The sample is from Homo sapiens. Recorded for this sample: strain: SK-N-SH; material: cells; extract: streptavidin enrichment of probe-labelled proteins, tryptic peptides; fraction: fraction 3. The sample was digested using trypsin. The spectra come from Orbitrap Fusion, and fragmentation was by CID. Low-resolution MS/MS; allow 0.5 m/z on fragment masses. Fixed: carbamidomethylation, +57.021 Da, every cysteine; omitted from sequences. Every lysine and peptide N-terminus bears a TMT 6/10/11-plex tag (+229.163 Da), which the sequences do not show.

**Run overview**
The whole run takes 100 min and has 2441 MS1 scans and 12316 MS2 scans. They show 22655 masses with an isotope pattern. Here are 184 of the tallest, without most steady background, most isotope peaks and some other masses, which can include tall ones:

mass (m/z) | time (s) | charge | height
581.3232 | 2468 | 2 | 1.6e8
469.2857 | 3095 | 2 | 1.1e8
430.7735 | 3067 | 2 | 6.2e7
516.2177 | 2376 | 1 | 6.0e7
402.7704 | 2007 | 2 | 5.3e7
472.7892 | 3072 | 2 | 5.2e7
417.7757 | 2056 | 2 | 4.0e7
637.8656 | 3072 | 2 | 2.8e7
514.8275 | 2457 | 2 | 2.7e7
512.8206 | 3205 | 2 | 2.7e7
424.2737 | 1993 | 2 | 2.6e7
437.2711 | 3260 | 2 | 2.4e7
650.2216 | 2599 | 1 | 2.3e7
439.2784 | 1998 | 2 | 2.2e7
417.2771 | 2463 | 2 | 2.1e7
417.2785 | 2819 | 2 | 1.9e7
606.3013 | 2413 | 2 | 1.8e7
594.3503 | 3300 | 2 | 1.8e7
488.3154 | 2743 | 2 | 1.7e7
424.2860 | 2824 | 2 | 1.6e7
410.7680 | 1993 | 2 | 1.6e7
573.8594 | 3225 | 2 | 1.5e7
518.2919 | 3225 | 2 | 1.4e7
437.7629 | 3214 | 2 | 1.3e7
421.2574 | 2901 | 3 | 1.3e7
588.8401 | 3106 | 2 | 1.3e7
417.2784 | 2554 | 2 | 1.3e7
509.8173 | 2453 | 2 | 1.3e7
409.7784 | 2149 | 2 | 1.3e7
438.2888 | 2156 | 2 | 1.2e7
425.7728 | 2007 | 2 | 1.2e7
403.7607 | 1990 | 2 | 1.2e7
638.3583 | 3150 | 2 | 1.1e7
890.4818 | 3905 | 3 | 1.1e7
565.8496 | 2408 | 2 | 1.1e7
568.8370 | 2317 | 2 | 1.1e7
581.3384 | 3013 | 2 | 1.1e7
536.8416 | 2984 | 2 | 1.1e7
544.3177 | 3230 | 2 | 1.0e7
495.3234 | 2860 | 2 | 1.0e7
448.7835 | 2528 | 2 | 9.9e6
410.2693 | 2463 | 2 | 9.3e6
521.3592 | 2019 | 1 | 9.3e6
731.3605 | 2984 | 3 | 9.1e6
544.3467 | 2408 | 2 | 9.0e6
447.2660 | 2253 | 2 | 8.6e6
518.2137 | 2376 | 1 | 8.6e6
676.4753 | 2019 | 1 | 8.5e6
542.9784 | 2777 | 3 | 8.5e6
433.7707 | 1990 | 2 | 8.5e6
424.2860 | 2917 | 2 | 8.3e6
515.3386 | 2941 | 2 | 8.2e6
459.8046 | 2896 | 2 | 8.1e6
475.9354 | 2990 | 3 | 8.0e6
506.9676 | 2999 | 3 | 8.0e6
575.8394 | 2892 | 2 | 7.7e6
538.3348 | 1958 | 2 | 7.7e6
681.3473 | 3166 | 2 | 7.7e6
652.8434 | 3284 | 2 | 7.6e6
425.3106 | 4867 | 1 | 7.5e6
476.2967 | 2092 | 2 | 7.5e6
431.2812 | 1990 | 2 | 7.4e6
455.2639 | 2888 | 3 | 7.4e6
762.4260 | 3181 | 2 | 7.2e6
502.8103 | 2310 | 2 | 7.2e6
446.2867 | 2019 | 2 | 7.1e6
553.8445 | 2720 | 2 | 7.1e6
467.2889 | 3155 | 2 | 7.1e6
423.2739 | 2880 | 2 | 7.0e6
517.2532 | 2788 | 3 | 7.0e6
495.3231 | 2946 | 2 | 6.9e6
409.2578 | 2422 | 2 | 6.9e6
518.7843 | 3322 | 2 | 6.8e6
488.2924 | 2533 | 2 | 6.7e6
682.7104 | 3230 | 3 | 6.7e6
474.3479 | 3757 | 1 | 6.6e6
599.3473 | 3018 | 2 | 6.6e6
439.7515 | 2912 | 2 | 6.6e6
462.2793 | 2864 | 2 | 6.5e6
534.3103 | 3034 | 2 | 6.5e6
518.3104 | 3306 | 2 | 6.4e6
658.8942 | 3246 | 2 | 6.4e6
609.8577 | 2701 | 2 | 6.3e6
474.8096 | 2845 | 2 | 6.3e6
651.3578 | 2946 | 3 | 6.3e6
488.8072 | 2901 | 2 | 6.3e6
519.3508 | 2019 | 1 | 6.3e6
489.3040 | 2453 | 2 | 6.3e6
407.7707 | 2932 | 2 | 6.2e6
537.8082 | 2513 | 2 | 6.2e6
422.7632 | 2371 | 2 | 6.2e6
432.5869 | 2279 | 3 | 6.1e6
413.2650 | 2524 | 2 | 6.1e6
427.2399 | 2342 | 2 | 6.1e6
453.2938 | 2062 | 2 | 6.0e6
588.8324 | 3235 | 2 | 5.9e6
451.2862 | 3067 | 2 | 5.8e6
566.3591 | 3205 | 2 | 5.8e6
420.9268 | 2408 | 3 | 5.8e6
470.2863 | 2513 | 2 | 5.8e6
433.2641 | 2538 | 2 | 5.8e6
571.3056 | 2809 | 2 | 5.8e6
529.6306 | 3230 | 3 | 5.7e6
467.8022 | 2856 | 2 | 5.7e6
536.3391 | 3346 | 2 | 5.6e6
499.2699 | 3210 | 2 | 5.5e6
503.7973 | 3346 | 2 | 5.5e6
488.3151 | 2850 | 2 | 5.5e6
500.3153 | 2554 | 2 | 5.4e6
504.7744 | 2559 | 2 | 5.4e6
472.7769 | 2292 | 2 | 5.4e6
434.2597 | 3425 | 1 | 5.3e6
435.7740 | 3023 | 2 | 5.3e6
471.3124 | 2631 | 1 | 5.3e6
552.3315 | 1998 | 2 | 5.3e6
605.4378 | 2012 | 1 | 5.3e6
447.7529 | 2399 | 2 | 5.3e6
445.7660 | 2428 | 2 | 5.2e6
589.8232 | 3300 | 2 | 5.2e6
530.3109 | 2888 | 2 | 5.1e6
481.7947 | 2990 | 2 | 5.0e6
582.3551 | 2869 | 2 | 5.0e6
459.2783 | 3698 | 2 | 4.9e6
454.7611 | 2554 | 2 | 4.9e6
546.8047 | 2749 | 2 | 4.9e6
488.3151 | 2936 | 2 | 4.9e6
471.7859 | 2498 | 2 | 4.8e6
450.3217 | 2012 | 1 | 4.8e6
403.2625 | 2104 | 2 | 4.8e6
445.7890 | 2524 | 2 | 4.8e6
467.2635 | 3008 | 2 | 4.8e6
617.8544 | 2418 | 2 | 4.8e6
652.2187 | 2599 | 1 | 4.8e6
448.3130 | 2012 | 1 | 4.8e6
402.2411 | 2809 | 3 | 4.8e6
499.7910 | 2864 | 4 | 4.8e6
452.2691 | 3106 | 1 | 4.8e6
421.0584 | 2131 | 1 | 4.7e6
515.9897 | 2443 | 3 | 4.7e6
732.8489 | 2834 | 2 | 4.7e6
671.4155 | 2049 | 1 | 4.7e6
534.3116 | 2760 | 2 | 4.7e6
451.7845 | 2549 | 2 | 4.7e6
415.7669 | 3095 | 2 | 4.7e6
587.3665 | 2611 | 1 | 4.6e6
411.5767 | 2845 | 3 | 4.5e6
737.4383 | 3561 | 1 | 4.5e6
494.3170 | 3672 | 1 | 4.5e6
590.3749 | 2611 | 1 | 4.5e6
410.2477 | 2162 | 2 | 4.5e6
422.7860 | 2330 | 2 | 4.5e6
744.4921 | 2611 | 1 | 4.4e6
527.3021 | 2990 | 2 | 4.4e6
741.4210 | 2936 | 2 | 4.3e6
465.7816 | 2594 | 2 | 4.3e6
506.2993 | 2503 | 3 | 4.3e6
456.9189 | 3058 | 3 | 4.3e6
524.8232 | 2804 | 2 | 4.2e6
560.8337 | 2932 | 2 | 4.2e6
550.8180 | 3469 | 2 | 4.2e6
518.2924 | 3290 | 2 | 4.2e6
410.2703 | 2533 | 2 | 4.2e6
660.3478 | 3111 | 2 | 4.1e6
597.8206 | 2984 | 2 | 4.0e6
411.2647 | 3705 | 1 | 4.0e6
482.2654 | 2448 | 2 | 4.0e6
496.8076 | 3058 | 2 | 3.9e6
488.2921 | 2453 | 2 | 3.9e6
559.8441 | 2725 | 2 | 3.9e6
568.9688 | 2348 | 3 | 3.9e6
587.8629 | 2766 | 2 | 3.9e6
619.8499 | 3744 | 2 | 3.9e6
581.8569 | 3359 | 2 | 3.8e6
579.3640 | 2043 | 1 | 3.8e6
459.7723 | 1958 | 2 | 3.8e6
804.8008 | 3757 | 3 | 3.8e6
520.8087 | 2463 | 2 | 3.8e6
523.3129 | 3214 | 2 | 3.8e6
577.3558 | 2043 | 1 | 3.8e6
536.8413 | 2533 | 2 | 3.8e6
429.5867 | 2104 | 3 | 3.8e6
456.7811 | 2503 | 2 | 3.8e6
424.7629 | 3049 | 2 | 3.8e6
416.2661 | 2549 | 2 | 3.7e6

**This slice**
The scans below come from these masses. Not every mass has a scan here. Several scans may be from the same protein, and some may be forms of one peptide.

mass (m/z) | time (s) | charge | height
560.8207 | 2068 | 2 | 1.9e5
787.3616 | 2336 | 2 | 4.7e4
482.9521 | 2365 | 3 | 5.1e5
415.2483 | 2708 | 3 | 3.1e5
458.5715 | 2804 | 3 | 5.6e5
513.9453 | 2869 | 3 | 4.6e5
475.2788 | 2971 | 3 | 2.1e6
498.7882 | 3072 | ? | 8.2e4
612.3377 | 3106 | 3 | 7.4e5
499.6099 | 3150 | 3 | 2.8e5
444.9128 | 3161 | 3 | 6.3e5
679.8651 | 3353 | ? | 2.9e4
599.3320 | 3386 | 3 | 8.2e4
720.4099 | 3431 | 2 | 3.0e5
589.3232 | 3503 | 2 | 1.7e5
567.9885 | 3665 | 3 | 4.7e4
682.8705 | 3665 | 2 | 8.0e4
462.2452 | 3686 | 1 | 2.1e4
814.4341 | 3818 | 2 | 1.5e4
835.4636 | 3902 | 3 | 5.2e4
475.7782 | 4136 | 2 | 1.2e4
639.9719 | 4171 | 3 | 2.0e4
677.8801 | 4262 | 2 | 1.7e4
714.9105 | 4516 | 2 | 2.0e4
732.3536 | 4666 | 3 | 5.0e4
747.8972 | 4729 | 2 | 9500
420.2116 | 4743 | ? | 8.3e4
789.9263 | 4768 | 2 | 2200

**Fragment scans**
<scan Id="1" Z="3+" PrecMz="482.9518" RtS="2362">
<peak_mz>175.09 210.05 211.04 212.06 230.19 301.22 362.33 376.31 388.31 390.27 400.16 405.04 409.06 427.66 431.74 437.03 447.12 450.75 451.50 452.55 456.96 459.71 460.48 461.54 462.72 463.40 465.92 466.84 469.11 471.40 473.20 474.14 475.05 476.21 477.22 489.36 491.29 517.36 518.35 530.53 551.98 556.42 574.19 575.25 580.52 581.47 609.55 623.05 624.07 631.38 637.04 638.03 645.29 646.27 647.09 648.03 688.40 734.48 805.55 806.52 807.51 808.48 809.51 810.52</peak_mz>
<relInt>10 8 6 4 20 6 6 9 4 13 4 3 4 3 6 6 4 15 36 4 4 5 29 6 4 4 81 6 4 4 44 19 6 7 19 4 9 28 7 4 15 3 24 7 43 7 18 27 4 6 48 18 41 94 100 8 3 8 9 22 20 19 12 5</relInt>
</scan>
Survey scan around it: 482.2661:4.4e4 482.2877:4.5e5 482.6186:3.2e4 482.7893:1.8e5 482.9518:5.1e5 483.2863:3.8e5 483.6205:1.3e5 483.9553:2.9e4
Peaks accounted for: 175.09 (y1), 465.92 (y8(2+)), 530.53 (y9(2+)), 301.22 (b1), 388.31 (b2), 517.36 (b3), 631.38 (b5), 688.40 (b6), 551.98 (b8(2+)), 580.52 (b9(2+)), 637.04 (b10(2+)), 489.36 (a3), 574.19 (b4 or y10(2+)), 477.22 (prec-H2O(3+)), 518.35 (b3 M+1)
Peptide call: ASEGGGGKGIR (very strong, 99%)

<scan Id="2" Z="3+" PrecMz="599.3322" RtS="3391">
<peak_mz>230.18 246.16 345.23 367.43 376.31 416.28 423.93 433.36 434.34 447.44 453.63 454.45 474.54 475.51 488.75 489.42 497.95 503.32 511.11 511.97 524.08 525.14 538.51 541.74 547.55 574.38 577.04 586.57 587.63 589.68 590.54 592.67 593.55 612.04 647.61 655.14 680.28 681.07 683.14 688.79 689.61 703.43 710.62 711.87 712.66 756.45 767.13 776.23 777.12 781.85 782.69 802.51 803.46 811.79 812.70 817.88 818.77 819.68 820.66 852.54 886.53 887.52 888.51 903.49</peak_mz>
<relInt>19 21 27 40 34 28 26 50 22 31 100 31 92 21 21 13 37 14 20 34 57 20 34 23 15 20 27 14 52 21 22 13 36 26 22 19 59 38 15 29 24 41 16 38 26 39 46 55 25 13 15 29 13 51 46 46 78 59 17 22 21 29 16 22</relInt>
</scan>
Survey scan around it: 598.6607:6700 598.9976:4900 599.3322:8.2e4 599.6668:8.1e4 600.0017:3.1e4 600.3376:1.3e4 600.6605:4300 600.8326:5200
Peaks accounted for: 246.16 (y2), 503.32 (y5), 574.38 (y6), 703.43 (y7), 903.49 (y9), 433.36 (y13(3+)), 586.57 (b4), 756.45 (b6), 447.44 (b7(2+)), 497.95 (b8(2+)), 547.55 (b9(2+)), 612.04 (b10(2+)), 647.61 (b11(2+)), 683.14 (b12(2+)), 711.87 (b13(2+)), 776.23 (b14(2+)), 811.79 (b15(2+)), 802.51 (y8 or b15-H2O(2+)), 593.55 (prec-H2O(3+))
Peptide call: LVGSGLHTVEAAGEAR (very strong, 98%)

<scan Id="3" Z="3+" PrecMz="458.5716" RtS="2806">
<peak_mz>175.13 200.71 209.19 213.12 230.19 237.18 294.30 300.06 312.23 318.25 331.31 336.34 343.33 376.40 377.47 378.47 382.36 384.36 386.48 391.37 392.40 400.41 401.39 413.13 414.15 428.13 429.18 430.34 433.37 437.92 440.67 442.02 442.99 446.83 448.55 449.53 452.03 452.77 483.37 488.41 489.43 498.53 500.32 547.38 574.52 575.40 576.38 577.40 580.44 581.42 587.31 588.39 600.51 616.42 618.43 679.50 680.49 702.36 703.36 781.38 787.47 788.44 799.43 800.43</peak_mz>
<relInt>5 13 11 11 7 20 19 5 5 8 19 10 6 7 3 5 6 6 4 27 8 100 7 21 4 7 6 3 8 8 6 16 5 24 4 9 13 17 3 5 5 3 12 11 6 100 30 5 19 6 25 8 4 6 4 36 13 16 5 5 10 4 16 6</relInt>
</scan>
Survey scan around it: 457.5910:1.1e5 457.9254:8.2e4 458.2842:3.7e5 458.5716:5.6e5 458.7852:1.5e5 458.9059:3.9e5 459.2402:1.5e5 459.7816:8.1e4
Peaks accounted for: 175.13 (y1), 312.23 (y2), 413.13 (y3), 500.32 (y4), 587.31 (y5), 702.36 (y6), 799.43 (y7), 331.31 (b1), 575.40 (b3), 787.47 (b5), 437.92 (b6(2+)), 600.51 (b9(2+)), 781.38 (y7-H2O), 391.37 (y7-H2O(2+)), 547.38 (a3), 294.30 (y5(2+) or y2-H2O), 400.41 (y7(2+) or a2), 452.77 (prec-H2O(3+)), 414.15 (y3 M+1), 576.38 (b3 M+1), 588.39 (y5 M+1), 703.36 (y6 M+1), 788.44 (b5 M+1), 800.43 (y7 M+1)
Peptide call: TPFPDSSTHR (very strong, 99%)

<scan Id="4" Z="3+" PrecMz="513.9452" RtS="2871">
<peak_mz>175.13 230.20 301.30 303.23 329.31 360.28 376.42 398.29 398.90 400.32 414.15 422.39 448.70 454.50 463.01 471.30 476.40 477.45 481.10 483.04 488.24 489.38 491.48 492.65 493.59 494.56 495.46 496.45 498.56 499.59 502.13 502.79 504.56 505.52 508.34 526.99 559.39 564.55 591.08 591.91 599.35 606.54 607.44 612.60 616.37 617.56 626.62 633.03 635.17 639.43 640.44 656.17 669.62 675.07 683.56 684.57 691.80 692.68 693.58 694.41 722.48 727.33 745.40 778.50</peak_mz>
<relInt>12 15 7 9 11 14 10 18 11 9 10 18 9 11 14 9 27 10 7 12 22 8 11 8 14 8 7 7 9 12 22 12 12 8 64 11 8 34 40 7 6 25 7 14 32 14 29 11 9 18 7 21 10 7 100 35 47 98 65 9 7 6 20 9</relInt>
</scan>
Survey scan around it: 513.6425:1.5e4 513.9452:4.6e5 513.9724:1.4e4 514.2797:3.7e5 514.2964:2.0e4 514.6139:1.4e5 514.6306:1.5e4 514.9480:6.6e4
Peaks accounted for: 175.13 (y1), 360.28 (y3), 488.24 (y4), 559.39 (y5), 616.37 (y6), 745.40 (y7), 606.54 (y10(2+)), 329.31 (b1), 476.40 (b2), 639.43 (b3), 398.29 (b4(2+)), 463.01 (b5(2+)), 491.48 (b6(2+)), 526.99 (b7(2+)), 591.08 (b8(2+)), 626.62 (b9(2+)), 683.56 (b10(2+)), 471.30 (y4-NH3), 599.35 (y6-NH3), 727.33 (y7-H2O), 778.50 (b4-NH3), 301.30 (a1), 508.34 (prec-H2O(3+)), 477.45 (b2 M+1), 489.38 (y4 M+1), 617.56 (y6 M+1), 640.44 (b3 M+1)
Peptide call: VFYREGAQANR (very strong, 99%)

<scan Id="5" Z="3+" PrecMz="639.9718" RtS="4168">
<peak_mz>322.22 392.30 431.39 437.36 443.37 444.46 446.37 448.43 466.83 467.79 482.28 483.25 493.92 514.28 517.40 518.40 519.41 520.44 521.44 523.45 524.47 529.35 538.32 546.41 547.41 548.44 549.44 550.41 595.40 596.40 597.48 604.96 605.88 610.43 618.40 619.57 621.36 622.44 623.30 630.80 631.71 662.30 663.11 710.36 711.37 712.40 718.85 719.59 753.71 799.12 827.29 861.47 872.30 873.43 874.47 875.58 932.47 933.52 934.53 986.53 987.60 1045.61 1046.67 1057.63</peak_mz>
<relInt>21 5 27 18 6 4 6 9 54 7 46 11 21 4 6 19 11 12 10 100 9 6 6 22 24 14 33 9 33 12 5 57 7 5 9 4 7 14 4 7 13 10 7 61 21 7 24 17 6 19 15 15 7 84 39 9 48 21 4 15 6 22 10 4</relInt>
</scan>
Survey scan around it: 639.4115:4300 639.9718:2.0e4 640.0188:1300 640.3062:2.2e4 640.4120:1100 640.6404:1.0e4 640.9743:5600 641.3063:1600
Peaks accounted for: 322.22 (y2), 482.28 (y3), 595.40 (y4), 710.36 (y5), 873.43 (y6), 437.36 (y6(2+)), 986.53 (y7), 493.92 (y7(2+)), 1057.63 (y8), 529.35 (y8(2+)), 618.40 (b3), 861.47 (b5), 932.47 (b6), 466.83 (b6(2+)), 1045.61 (b7), 523.45 (b7(2+)), 604.96 (b8(2+)), 662.30 (b9(2+)), 718.85 (b10(2+)), 799.12 (b11(2+)), 520.44 (y8-H2O(2+)), 514.28 (b7-H2O(2+)), 483.25 (y3 M+1), 596.40 (y4 M+1), 619.57 (b3 M+1), 711.37 (y5 M+1), 874.47 (y6 M+1), 933.52 (b6 M+1), 987.60 (y7 M+1), 1046.67 (b7 M+1)
Peptide call: CIDNEALYDICFR (very strong, 99%)

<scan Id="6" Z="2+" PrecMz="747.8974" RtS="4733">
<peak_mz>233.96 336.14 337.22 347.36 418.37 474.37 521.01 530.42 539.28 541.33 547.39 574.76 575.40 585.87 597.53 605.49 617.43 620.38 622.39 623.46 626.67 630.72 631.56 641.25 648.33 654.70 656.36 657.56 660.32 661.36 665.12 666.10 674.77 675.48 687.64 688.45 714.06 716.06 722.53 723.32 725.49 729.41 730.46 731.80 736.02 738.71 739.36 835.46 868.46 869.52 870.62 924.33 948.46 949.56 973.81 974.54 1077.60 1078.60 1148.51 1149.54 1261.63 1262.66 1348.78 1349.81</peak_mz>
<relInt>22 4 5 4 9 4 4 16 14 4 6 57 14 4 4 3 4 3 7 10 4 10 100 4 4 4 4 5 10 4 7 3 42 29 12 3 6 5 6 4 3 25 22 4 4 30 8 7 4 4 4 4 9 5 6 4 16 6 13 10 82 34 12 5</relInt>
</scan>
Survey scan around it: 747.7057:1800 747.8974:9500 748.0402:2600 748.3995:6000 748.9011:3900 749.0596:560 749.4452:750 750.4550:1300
Peaks accounted for: 233.96 (y2), 347.36 (y3), 418.37 (y4), 547.39 (y5), 660.32 (y6), 835.46 (b5), 948.46 (b6), 1077.60 (b7), 1148.51 (b8), 1261.63 (b9), 1348.78 (b10), 575.40 (b3-H2O), 738.71 (prec-H2O(2+)), 661.36 (y6 M+1), 949.56 (b6 M+1), 1078.60 (b7 M+1), 1149.54 (b8 M+1), 1262.66 (b9 M+1), 1349.81 (b10 M+1)
Peptide call: FESEILEAISQ (very strong, 99%)

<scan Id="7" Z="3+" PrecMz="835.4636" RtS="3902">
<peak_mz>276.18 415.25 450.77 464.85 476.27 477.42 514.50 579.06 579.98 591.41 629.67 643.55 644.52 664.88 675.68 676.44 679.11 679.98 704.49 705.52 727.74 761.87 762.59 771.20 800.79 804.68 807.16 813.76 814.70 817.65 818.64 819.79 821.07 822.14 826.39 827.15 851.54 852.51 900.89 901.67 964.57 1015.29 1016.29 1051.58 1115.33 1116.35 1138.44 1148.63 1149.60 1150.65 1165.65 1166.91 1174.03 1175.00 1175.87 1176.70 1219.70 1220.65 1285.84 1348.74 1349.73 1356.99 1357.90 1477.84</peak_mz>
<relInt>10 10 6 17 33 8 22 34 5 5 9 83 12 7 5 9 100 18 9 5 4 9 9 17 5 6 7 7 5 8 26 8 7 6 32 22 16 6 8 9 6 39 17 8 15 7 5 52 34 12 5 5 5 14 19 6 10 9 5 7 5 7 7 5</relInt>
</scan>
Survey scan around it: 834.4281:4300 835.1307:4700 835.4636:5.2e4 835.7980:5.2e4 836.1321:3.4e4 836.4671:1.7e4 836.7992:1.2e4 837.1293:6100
Peaks accounted for: 276.18 (y2), 476.27 (y4), 591.41 (y5), 704.49 (y6), 851.54 (y7), 964.57 (y8), 1051.58 (y9), 1148.63 (y10), 1219.70 (y11), 1348.74 (y12), 1477.84 (y13), 415.25 (b3(2+)), 464.85 (b4(2+)), 514.50 (b5(2+)), 579.06 (b6(2+)), 1285.84 (b7), 643.55 (b7(2+)), 679.11 (b8(2+)), 727.74 (b9(2+)), 771.20 (b10(2+)), 1015.29 (b14(2+)), 1115.33 (b16(2+)), 1165.65 (b17(2+)), 761.87 (b10-H2O(2+)), 818.64 (b11-H2O(2+)), 477.42 (y4 M+1), 705.52 (y6 M+1), 852.51 (y7 M+1), 1149.60 (y10 M+1), 1220.65 (y11 M+1), 1349.73 (y12 M+1)
Peptide call: NQKVVEEAPSIFLDAETR (very strong, 99%)

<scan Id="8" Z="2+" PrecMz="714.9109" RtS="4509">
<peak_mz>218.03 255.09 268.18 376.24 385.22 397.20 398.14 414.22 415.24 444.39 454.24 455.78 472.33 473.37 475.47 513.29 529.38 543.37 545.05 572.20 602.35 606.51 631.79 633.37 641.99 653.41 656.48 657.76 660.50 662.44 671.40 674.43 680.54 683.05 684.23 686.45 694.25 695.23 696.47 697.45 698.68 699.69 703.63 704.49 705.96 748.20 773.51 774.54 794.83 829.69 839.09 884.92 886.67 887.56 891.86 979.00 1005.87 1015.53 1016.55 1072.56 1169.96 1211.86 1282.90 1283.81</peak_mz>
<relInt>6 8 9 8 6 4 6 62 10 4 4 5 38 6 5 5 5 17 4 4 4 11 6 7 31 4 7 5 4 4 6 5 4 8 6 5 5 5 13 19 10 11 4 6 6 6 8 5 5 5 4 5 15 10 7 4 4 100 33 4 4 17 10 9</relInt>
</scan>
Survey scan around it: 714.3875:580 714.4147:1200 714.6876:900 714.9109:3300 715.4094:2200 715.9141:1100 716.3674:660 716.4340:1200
Peaks accounted for: 218.03 (y2), 414.22 (y4), 543.37 (y5), 656.48 (y6), 444.39 (b2), 660.50 (b4), 773.51 (b5), 886.67 (b6), 1015.53 (b7), 1211.86 (b9), 1282.90 (b10), 397.20 (y4-NH3), 705.96 (prec-H2O(2+)), 415.24 (y4 M+1), 774.54 (b5 M+1), 887.56 (b6 M+1), 1016.55 (b7 M+1), 1283.81 (b10 M+1)
Peptide call: TIESILEPVAQ (very strong, 99%)

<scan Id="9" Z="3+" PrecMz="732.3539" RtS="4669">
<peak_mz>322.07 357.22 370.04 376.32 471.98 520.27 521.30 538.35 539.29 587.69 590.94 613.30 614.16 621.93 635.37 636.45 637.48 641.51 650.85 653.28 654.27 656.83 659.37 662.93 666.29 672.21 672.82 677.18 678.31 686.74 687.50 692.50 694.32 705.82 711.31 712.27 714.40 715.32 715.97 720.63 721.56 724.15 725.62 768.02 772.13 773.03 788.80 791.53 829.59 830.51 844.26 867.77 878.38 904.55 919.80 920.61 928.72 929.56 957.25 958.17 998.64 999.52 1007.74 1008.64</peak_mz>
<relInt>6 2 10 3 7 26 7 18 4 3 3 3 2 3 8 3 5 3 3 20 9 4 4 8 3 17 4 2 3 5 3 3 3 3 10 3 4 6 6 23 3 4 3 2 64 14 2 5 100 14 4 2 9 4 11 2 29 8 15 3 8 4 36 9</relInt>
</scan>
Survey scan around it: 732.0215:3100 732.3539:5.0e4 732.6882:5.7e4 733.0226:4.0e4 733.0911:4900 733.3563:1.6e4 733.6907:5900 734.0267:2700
Peaks accounted for: 538.35 (y5), 653.28 (y6), 692.50 (b3), 791.53 (b4), 904.55 (b5), 715.32 (b10(2+)), 772.13 (b11(2+)), 829.59 (b12(2+)), 878.38 (b13(2+)), 928.72 (b14(2+)), 957.25 (b15(2+)), 1007.74 (b16(2+)), 520.27 (y5-H2O), 635.37 (y6-H2O), 998.64 (b16-H2O(2+)), 521.30 (y5-H2O M+1), 539.29 (y5 M+1), 636.45 (y6-H2O M+1), 654.27 (y6 M+1)
Peptide call: FWEVISDEHGIDPTGTY (very strong, 99%)

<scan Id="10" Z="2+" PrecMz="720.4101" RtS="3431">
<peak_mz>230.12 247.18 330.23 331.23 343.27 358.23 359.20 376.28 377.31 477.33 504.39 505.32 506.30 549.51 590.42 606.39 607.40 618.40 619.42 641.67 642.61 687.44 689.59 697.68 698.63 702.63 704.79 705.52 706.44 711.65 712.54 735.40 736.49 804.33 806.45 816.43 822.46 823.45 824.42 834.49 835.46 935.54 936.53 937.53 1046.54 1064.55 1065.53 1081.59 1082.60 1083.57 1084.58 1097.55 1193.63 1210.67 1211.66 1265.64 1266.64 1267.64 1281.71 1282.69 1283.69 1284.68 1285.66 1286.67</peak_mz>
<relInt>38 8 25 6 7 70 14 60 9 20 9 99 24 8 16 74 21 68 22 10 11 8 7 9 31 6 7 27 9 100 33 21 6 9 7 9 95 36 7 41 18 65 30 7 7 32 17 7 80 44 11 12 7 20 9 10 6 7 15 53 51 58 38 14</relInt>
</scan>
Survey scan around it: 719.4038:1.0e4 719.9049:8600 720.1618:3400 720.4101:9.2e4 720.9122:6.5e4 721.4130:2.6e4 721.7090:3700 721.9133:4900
Peaks accounted for: 376.28 (y1), 606.39 (y3), 735.40 (y4), 822.46 (y5), 935.54 (y6), 1082.60 (y7), 358.23 (b1), 618.40 (b3), 705.52 (b4), 834.49 (b5), 1064.55 (b7), 687.44 (b4-H2O), 816.43 (b5-H2O), 1046.54 (b7-H2O), 330.23 (a1), 477.33 (a2), 590.42 (a3), 806.45 (a5), 505.32 (y2 or b2), 711.65 (prec-H2O(2+)), 359.20 (b1 M+1), 377.31 (y1 M+1), 607.40 (y3 M+1), 619.42 (b3 M+1), 706.44 (b4 M+1), 736.49 (y4 M+1), 823.45 (y5 M+1), 835.46 (b5 M+1), 936.53 (y6 M+1), 1065.53 (b7 M+1), 1083.57 (y7 M+1)
Peptide call: QFLSETEK (very strong, 99%)

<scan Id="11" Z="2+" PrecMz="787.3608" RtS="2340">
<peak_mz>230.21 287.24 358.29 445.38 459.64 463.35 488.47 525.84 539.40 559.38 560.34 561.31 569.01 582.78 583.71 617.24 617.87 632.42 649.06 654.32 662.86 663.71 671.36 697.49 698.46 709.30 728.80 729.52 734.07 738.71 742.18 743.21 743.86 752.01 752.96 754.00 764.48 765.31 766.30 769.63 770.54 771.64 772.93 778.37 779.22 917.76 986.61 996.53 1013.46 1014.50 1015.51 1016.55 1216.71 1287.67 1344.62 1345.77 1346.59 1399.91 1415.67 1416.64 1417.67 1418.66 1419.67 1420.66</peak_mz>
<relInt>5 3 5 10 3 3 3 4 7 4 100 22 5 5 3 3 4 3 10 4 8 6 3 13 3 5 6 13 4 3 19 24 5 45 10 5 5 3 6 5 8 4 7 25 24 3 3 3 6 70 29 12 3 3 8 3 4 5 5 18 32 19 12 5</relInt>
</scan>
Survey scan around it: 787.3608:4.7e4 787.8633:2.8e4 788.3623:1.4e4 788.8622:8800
Peaks accounted for: 1014.50 (y6), 1216.71 (y8), 1287.67 (y9), 287.24 (b1), 358.29 (b2), 445.38 (b3), 560.34 (b4), 917.76 (b5), 743.21 (b9(2+)), 996.53 (y6-H2O), 778.37 (prec-H2O(2+)), 561.31 (b4 M+1), 1015.51 (y6 M+1)
Peptide call: GASDKCSCCA (very strong, 99%)

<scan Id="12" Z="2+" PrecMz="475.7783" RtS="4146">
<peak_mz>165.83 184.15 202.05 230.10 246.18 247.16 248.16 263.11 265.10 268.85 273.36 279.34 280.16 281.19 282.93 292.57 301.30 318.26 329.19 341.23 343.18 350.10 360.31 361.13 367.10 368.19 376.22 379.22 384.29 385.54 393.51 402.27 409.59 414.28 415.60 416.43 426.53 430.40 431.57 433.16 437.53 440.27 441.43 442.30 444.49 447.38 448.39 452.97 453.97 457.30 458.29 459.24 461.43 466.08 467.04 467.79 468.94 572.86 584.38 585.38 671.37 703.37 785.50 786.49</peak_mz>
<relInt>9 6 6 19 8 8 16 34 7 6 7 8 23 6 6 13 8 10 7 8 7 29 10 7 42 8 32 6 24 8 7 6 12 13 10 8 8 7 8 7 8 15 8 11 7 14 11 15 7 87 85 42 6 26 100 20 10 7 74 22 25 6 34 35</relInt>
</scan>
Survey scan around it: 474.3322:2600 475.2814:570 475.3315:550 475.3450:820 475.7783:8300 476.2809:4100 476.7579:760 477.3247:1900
Peaks accounted for: 280.16 (y2), 367.10 (y3), 301.30 (b1), 414.28 (b2), 584.38 (b4), 671.37 (b5), 785.50 (b6), 263.11 (y2-NH3), 350.10 (y3-NH3), 467.04 (prec-H2O(2+)), 368.19 (y3 M+1), 585.38 (b4 M+1)
Peptide call: AIGISNF (weak, 45%) or ALGLSNF (weak, 45%)
I/L variants: identical fragment masses.

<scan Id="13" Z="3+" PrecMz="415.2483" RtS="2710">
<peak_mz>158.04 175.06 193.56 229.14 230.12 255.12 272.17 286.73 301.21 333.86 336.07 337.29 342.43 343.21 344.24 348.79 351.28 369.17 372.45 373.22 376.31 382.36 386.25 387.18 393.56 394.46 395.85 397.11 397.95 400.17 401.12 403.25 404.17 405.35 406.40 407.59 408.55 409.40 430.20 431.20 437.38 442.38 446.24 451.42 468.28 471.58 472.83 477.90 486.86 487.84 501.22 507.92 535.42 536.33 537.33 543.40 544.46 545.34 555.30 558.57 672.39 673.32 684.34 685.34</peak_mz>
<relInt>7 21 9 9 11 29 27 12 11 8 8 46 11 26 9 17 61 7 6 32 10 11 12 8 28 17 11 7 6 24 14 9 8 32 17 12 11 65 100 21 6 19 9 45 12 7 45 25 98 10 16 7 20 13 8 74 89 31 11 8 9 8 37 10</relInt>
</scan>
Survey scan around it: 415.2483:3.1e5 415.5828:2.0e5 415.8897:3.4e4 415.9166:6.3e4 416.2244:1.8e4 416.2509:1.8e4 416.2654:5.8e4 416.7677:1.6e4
Peaks accounted for: 175.06 (y1), 272.17 (y2), 343.21 (y3), 430.20 (y4), 543.40 (y5), 672.39 (y6), 386.25 (b1), 286.73 (b3(2+)), 351.28 (b4(2+)), 451.42 (b6(2+)), 486.86 (b7(2+)), 535.42 (b8(2+)), 158.04 (y1-NH3), 255.12 (y2-NH3), 468.28 (b2-NH3), 555.30 (b3-NH3), 544.46 (a3), 409.40 (prec-H2O(3+)), 431.20 (y4 M+1)
Peptide call: RVSELSAPR (very strong, 99%)

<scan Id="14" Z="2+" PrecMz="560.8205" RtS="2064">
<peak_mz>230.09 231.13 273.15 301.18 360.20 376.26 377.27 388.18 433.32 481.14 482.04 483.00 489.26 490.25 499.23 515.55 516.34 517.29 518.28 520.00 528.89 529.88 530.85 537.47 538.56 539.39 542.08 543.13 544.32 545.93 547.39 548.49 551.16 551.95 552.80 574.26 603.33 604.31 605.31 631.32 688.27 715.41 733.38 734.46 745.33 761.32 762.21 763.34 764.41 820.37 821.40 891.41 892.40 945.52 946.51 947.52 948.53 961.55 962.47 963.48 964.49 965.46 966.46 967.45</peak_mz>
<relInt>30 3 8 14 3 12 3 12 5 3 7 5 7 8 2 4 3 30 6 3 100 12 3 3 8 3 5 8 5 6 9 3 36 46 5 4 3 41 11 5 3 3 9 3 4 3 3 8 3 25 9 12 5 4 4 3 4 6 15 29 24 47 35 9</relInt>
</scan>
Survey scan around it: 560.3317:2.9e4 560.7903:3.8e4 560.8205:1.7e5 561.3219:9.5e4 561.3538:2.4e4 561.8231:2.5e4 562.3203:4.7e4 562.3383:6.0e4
Compared with scan 1, this peptide measures about 326.21 Da lighter. The peaks in common include scan 1's b1, b2, b3, b5 and b6.
Peaks accounted for: 376.26 (y1), 433.32 (y2), 490.25 (y3), 547.39 (y4), 604.31 (y5), 733.38 (y6), 820.37 (y7), 301.18 (b1), 388.18 (b2), 517.29 (b3), 574.26 (b4), 631.32 (b5), 688.27 (b6), 745.33 (b7), 715.41 (y6-H2O), 499.23 (b3-H2O), 273.15 (a1), 360.20 (a2), 489.26 (a3), 603.33 (a5), 551.95 (prec-H2O(2+)), 377.27 (y1 M+1), 518.28 (b3 M+1), 548.49 (y4 M+1), 605.31 (y5 M+1), 734.46 (y6 M+1), 821.40 (y7 M+1)
Peptide call: ASEGGGGK (very strong, 99%)

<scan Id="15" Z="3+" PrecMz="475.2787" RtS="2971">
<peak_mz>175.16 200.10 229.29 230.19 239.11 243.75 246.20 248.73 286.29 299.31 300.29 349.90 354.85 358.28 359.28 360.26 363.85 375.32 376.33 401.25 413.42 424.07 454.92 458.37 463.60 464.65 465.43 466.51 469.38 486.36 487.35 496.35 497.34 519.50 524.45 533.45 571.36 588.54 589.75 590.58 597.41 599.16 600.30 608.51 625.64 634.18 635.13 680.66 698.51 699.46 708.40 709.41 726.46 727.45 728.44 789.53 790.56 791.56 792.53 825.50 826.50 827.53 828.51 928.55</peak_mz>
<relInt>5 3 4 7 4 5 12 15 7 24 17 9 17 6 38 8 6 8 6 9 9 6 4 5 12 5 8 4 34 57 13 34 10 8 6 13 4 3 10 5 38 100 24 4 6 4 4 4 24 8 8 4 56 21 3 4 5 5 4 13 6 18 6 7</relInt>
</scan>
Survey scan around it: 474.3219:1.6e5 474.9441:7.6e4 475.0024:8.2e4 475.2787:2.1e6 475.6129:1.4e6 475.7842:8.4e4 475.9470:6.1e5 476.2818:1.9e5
Peaks accounted for: 175.16 (y1), 246.20 (y2), 359.28 (y3), 496.35 (y4), 248.73 (y4(2+)), 597.41 (y5), 299.31 (y5(2+)), 726.46 (y6), 363.85 (y6(2+)), 825.50 (y7), 413.42 (y7(2+)), 358.28 (b1), 486.36 (b2), 698.51 (b4), 349.90 (b4(2+)), 827.53 (b5), 928.55 (b6), 533.45 (b7(2+)), 589.75 (b8(2+)), 625.64 (b9(2+)), 708.40 (y6-H2O), 354.85 (y6-H2O(2+)), 458.37 (a2), 571.36 (a3), 469.38 (prec-H2O(3+)), 360.26 (y3 M+1), 487.35 (b2 M+1), 497.34 (y4 M+1), 699.46 (b4 M+1), 727.45 (y6 M+1), 826.50 (y7 M+1), 828.51 (b5 M+1)
Peptide call: QQLVETHLAR (very strong, 99%)

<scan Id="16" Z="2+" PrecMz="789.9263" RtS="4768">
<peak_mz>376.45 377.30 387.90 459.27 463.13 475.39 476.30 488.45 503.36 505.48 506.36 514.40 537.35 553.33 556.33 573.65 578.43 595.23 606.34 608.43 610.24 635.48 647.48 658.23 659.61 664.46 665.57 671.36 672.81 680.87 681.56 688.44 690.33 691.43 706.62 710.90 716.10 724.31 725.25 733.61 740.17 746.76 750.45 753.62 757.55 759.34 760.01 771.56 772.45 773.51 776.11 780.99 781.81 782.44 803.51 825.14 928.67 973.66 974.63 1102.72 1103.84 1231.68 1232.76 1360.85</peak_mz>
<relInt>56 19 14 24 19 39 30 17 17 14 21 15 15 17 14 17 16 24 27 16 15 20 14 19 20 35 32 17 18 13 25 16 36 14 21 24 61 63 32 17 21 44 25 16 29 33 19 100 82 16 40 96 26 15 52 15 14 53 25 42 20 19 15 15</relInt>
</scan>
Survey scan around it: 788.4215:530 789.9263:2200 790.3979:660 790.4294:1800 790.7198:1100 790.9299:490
Peaks accounted for: 606.34 (y5), 776.11 (y7), 690.33 (b4), 803.51 (b5), 973.66 (b7), 1102.72 (b8), 1231.68 (b9), 1360.85 (b10), 459.27 (y4-H2O or b2-NH3), 780.99 (prec-H2O(2+)), 691.43 (b4 M+1), 974.63 (b7 M+1), 1103.84 (b8 M+1), 1232.76 (b9 M+1)
Peptide call: FVDVLGLEEESL (very strong, 99%)

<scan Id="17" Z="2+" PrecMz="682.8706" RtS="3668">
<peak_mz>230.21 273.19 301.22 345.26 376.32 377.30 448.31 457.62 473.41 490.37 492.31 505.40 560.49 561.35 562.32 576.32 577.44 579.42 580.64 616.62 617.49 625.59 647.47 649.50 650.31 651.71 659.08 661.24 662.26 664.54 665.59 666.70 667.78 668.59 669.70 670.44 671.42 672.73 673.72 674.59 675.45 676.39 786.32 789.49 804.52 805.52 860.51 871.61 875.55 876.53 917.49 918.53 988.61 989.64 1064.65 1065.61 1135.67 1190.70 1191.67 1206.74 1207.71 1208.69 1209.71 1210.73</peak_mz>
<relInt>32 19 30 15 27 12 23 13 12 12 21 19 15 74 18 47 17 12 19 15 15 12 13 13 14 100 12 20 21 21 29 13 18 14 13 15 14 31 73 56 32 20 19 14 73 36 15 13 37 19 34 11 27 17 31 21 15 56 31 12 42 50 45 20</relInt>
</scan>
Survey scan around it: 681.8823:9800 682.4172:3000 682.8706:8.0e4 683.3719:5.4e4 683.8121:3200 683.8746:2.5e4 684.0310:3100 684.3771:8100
Peaks accounted for: 490.37 (y4), 561.35 (y5), 789.49 (y7), 860.51 (y8), 917.49 (y9), 1064.65 (y10), 301.22 (b1), 448.31 (b2), 505.40 (b3), 576.32 (b4), 804.52 (b6), 875.55 (b7), 988.61 (b8), 1190.70 (b10), 647.47 (a5), 273.19 (y2-NH3 or a1), 673.72 (prec-H2O(2+)), 562.32 (y5 M+1), 577.44 (b4 M+1), 805.52 (b6 M+1), 876.53 (b7 M+1), 918.53 (y9 M+1), 989.64 (b8 M+1), 1065.61 (y10 M+1), 1191.67 (b10 M+1)
Peptide call: AFGAVEAISDR (very strong, 99%)

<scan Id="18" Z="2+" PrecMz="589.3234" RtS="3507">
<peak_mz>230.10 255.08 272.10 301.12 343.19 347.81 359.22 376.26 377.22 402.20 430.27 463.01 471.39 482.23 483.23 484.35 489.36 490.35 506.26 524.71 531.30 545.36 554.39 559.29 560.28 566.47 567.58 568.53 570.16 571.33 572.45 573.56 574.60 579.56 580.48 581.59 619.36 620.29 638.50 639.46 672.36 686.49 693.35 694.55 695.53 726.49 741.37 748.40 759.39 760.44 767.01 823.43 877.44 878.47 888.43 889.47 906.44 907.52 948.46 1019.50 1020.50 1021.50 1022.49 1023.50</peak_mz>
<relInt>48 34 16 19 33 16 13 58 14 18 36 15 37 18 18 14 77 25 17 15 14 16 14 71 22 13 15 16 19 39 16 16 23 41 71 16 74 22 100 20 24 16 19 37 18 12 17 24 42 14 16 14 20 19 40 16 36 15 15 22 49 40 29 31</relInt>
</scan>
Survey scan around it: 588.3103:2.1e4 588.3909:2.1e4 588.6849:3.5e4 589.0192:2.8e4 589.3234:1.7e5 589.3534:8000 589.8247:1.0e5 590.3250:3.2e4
Peaks accounted for: 272.10 (y2), 506.26 (y4), 619.36 (y5), 748.40 (y6), 877.44 (y7), 301.12 (b1), 430.27 (b2), 559.29 (b3), 672.36 (b4), 759.39 (b5), 906.44 (b6), 741.37 (b5-H2O), 888.43 (b6-H2O), 531.30 (a3), 402.20 (a2 or y3-NH3), 580.48 (prec-H2O(2+)), 560.28 (b3 M+1), 620.29 (y5 M+1), 760.44 (b5 M+1), 889.47 (b6-H2O M+1), 907.52 (b6 M+1)
Peptide call: AEELSFPR (very strong, 99%)

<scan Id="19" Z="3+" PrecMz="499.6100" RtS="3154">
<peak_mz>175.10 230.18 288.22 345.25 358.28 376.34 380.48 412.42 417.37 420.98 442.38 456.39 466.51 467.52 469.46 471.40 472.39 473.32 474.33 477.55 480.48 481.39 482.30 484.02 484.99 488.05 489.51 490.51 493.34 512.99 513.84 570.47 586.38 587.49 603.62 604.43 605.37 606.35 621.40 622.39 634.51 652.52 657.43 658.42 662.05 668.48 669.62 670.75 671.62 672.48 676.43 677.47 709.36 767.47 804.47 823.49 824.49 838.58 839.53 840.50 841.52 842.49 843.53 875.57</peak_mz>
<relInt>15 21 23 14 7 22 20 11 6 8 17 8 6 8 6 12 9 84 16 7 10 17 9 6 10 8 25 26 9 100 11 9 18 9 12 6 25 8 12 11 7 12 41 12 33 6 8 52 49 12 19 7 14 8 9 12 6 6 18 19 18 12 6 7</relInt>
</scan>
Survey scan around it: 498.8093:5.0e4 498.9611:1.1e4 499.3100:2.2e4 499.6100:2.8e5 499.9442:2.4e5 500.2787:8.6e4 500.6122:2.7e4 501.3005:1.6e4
Peaks accounted for: 175.10 (y1), 230.18 (y3(2+)), 622.39 (y4), 840.50 (y6), 420.98 (y6(2+)), 512.99 (y8(2+)), 570.47 (y9(2+)), 358.28 (b1), 473.32 (b2), 586.38 (b3), 657.43 (b4), 804.47 (b5), 875.57 (b6), 662.05 (b9(2+)), 605.37 (y4-NH3), 676.43 (y5-NH3), 823.49 (y6-NH3), 474.33 (b2 M+1), 587.49 (b3 M+1), 606.35 (y4-NH3 M+1), 658.42 (b4 M+1), 677.47 (y5-NH3 M+1), 824.49 (y6-NH3 M+1)
Peptide call: QDIAFAYQRR (very strong, 99%)

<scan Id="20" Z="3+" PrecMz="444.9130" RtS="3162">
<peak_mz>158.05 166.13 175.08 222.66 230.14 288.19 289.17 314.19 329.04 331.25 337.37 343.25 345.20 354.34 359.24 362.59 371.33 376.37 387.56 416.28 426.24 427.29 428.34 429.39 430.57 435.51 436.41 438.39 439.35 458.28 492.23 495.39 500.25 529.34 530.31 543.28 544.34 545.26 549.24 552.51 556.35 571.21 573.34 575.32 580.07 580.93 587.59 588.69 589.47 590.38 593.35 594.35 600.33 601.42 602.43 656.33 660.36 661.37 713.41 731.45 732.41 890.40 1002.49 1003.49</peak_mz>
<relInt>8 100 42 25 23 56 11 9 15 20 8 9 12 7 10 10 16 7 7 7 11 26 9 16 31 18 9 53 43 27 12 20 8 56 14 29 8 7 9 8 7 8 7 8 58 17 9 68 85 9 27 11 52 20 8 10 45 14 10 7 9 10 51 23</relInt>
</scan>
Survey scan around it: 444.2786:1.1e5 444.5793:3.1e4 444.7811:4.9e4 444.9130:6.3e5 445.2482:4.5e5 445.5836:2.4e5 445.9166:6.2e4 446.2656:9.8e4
Peaks accounted for: 175.08 (y1), 331.25 (y2), 166.13 (y2(2+)), 337.37 (y5(2+)), 438.39 (y7(2+)), 458.28 (b2), 529.34 (b3), 660.36 (b4), 1002.49 (b7), 580.07 (b8(2+)), 158.05 (y1-NH3), 314.19 (y2-NH3), 543.28 (y4-NH3), 656.33 (y5-NH3), 530.31 (b3 M+1), 544.34 (y4-NH3 M+1), 661.37 (b4 M+1), 1003.49 (b7 M+1)
Peptide call: VEAMLNDRR (very strong, 99%)

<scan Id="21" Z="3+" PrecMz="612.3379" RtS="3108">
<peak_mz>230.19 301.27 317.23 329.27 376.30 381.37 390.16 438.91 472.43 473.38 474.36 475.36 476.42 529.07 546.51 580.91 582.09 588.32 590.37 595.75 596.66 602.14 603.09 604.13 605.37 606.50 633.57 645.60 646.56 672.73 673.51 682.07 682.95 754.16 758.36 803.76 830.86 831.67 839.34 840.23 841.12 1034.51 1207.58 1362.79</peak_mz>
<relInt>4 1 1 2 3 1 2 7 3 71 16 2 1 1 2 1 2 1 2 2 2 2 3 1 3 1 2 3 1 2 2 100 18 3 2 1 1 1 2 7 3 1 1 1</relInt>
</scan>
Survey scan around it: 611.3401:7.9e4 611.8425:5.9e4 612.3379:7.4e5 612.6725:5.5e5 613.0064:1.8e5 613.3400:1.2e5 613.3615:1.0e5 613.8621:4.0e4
Peaks accounted for: 376.30 (y1), 473.38 (y2), 645.60 (y4), 754.16 (y11(2+)), 329.27 (b1), 605.37 (b3), 438.91 (b5(2+)), 595.75 (b8(2+)), 682.07 (b10(2+)), 474.36 (y2 M+1), 606.50 (b3 M+1), 646.56 (y4 M+1)
Peptide call: VFERDQSVGDPK (very strong, 99%)

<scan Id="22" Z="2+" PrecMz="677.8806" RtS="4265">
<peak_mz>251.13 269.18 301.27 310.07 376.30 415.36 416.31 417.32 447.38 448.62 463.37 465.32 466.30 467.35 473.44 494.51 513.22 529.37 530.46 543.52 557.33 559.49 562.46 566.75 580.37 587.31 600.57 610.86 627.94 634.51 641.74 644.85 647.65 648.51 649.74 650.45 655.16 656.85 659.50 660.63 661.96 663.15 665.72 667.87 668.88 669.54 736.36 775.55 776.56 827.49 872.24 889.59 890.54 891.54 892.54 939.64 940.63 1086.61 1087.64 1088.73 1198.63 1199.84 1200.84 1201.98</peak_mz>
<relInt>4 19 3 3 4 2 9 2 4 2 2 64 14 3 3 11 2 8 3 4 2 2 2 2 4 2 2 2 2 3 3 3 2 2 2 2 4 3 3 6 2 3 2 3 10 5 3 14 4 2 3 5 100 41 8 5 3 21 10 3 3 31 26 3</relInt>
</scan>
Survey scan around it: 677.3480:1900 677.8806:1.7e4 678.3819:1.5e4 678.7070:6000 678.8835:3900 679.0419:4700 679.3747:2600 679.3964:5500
Peaks accounted for: 269.18 (y2), 465.32 (y4), 580.37 (y5), 939.64 (y8), 301.27 (b1), 416.31 (b2), 529.37 (b3), 775.55 (b5), 890.54 (b6), 1086.61 (b8), 1199.84 (b9), 251.13 (y2-H2O), 447.38 (y4-H2O), 648.51 (a4), 668.88 (prec-H2O(2+)), 417.32 (b2 M+1), 466.30 (y4 M+1), 530.46 (b3 M+1), 776.56 (b5 M+1), 891.54 (b6 M+1), 940.63 (y8 M+1), 1087.64 (b8 M+1), 1200.84 (b9 M+1)
Peptide call: ADIFVDPVLH (very strong, 99%)

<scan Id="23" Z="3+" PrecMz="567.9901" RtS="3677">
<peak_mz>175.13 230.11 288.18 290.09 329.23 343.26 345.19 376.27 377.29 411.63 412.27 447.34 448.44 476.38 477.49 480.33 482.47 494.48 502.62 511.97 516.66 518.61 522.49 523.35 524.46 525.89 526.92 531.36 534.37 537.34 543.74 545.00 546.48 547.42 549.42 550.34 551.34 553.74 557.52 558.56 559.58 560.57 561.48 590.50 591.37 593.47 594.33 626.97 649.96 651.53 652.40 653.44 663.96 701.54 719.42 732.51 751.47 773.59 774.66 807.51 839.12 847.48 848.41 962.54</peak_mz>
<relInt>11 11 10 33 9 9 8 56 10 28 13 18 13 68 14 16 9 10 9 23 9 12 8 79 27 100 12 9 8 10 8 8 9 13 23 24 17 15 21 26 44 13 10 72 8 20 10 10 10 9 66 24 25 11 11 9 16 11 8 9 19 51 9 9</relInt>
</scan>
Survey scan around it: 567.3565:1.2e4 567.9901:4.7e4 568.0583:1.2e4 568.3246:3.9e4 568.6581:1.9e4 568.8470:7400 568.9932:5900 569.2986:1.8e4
Peaks accounted for: 376.27 (y1), 523.35 (y2), 652.40 (y3), 751.47 (y4), 343.26 (b1), 480.33 (b2), 593.47 (b3), 476.38 (b7(2+)), 525.89 (b8(2+)), 590.50 (b9(2+)), 663.96 (b10(2+)), 377.29 (y1 M+1), 524.46 (y2 M+1), 653.44 (y3 M+1)
Peptide call: IHLGGDEVEFK (very strong, 99%)

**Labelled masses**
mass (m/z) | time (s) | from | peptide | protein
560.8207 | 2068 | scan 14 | ASEGGGGK | ACACA (or a close relative)
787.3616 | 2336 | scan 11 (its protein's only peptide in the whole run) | GASDKCSCCA | MT2A (rests on one peptide)
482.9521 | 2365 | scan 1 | ASEGGGGKGIR | ACACA (or a close relative)
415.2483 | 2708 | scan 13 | RVSELSAPR | SLC25A20
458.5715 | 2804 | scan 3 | TPFPDSSTHR | SERPINE1
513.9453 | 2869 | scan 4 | VFYREGAQANR | MCCC1
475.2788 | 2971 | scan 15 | QQLVETHLAR | APLP2
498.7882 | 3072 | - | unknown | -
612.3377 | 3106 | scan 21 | VFERDQSVGDPK | SCARB2
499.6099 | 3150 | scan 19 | QDIAFAYQRR | ANXA2
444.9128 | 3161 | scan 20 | VEAMLNDRR | APLP2 (or a close relative)
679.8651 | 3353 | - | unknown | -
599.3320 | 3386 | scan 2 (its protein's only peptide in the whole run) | LVGSGLHTVEAAGEAR | EMILIN1 (rests on one peptide)
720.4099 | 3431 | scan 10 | QFLSETEK | UCHL1
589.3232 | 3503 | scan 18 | AEELSFPR | PC
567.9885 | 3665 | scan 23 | IHLGGDEVEFK | HEXB
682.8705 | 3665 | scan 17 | AFGAVEAISDR | CTSB
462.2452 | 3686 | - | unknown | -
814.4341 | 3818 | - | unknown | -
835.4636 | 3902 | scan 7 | NQKVVEEAPSIFLDAETR | PCCA
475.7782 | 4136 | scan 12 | AIGISNF (I or L uncertain) | AKR1B1 (or a close relative)
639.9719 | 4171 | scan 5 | CIDNEALYDICFR | TUBB (or a close relative)
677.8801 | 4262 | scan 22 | ADIFVDPVLH | GLG1
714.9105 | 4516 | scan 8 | TIESILEPVAQ | VCL
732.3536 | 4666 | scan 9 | FWEVISDEHGIDPTGTY | TUBB (or a close relative)
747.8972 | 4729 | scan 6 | FESEILEAISQ | DHX9
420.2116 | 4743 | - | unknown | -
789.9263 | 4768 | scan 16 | FVDVLGLEEESL | UCHL1

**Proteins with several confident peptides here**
- Scans 1 and 14: 2 peptides of Acetyl-CoA carboxylase 1 (ACACA, Q13085). These scans cover residues 312-322 of its 2346 residues. Each could also come from a close relative.
- Scans 5 and 9: 2 peptides of Tubulin beta chain (TUBB, P07437). These scans cover residues 20-36 and 201-213 of its 444 residues. Each could also come from a close relative.
- Scans 10 and 16: 2 peptides of Ubiquitin carboxyl-terminal hydrolase isozyme L1 (UCHL1, P09936). These scans cover residues 28-39 and 116-123 of its 223 residues.
- Scans 15 and 20: 2 peptides of Amyloid beta precursor like protein 2 (APLP2, Q06481). These scans cover residues 450-468 of its 763 residues. 1 of the peptides could also come from a close relative.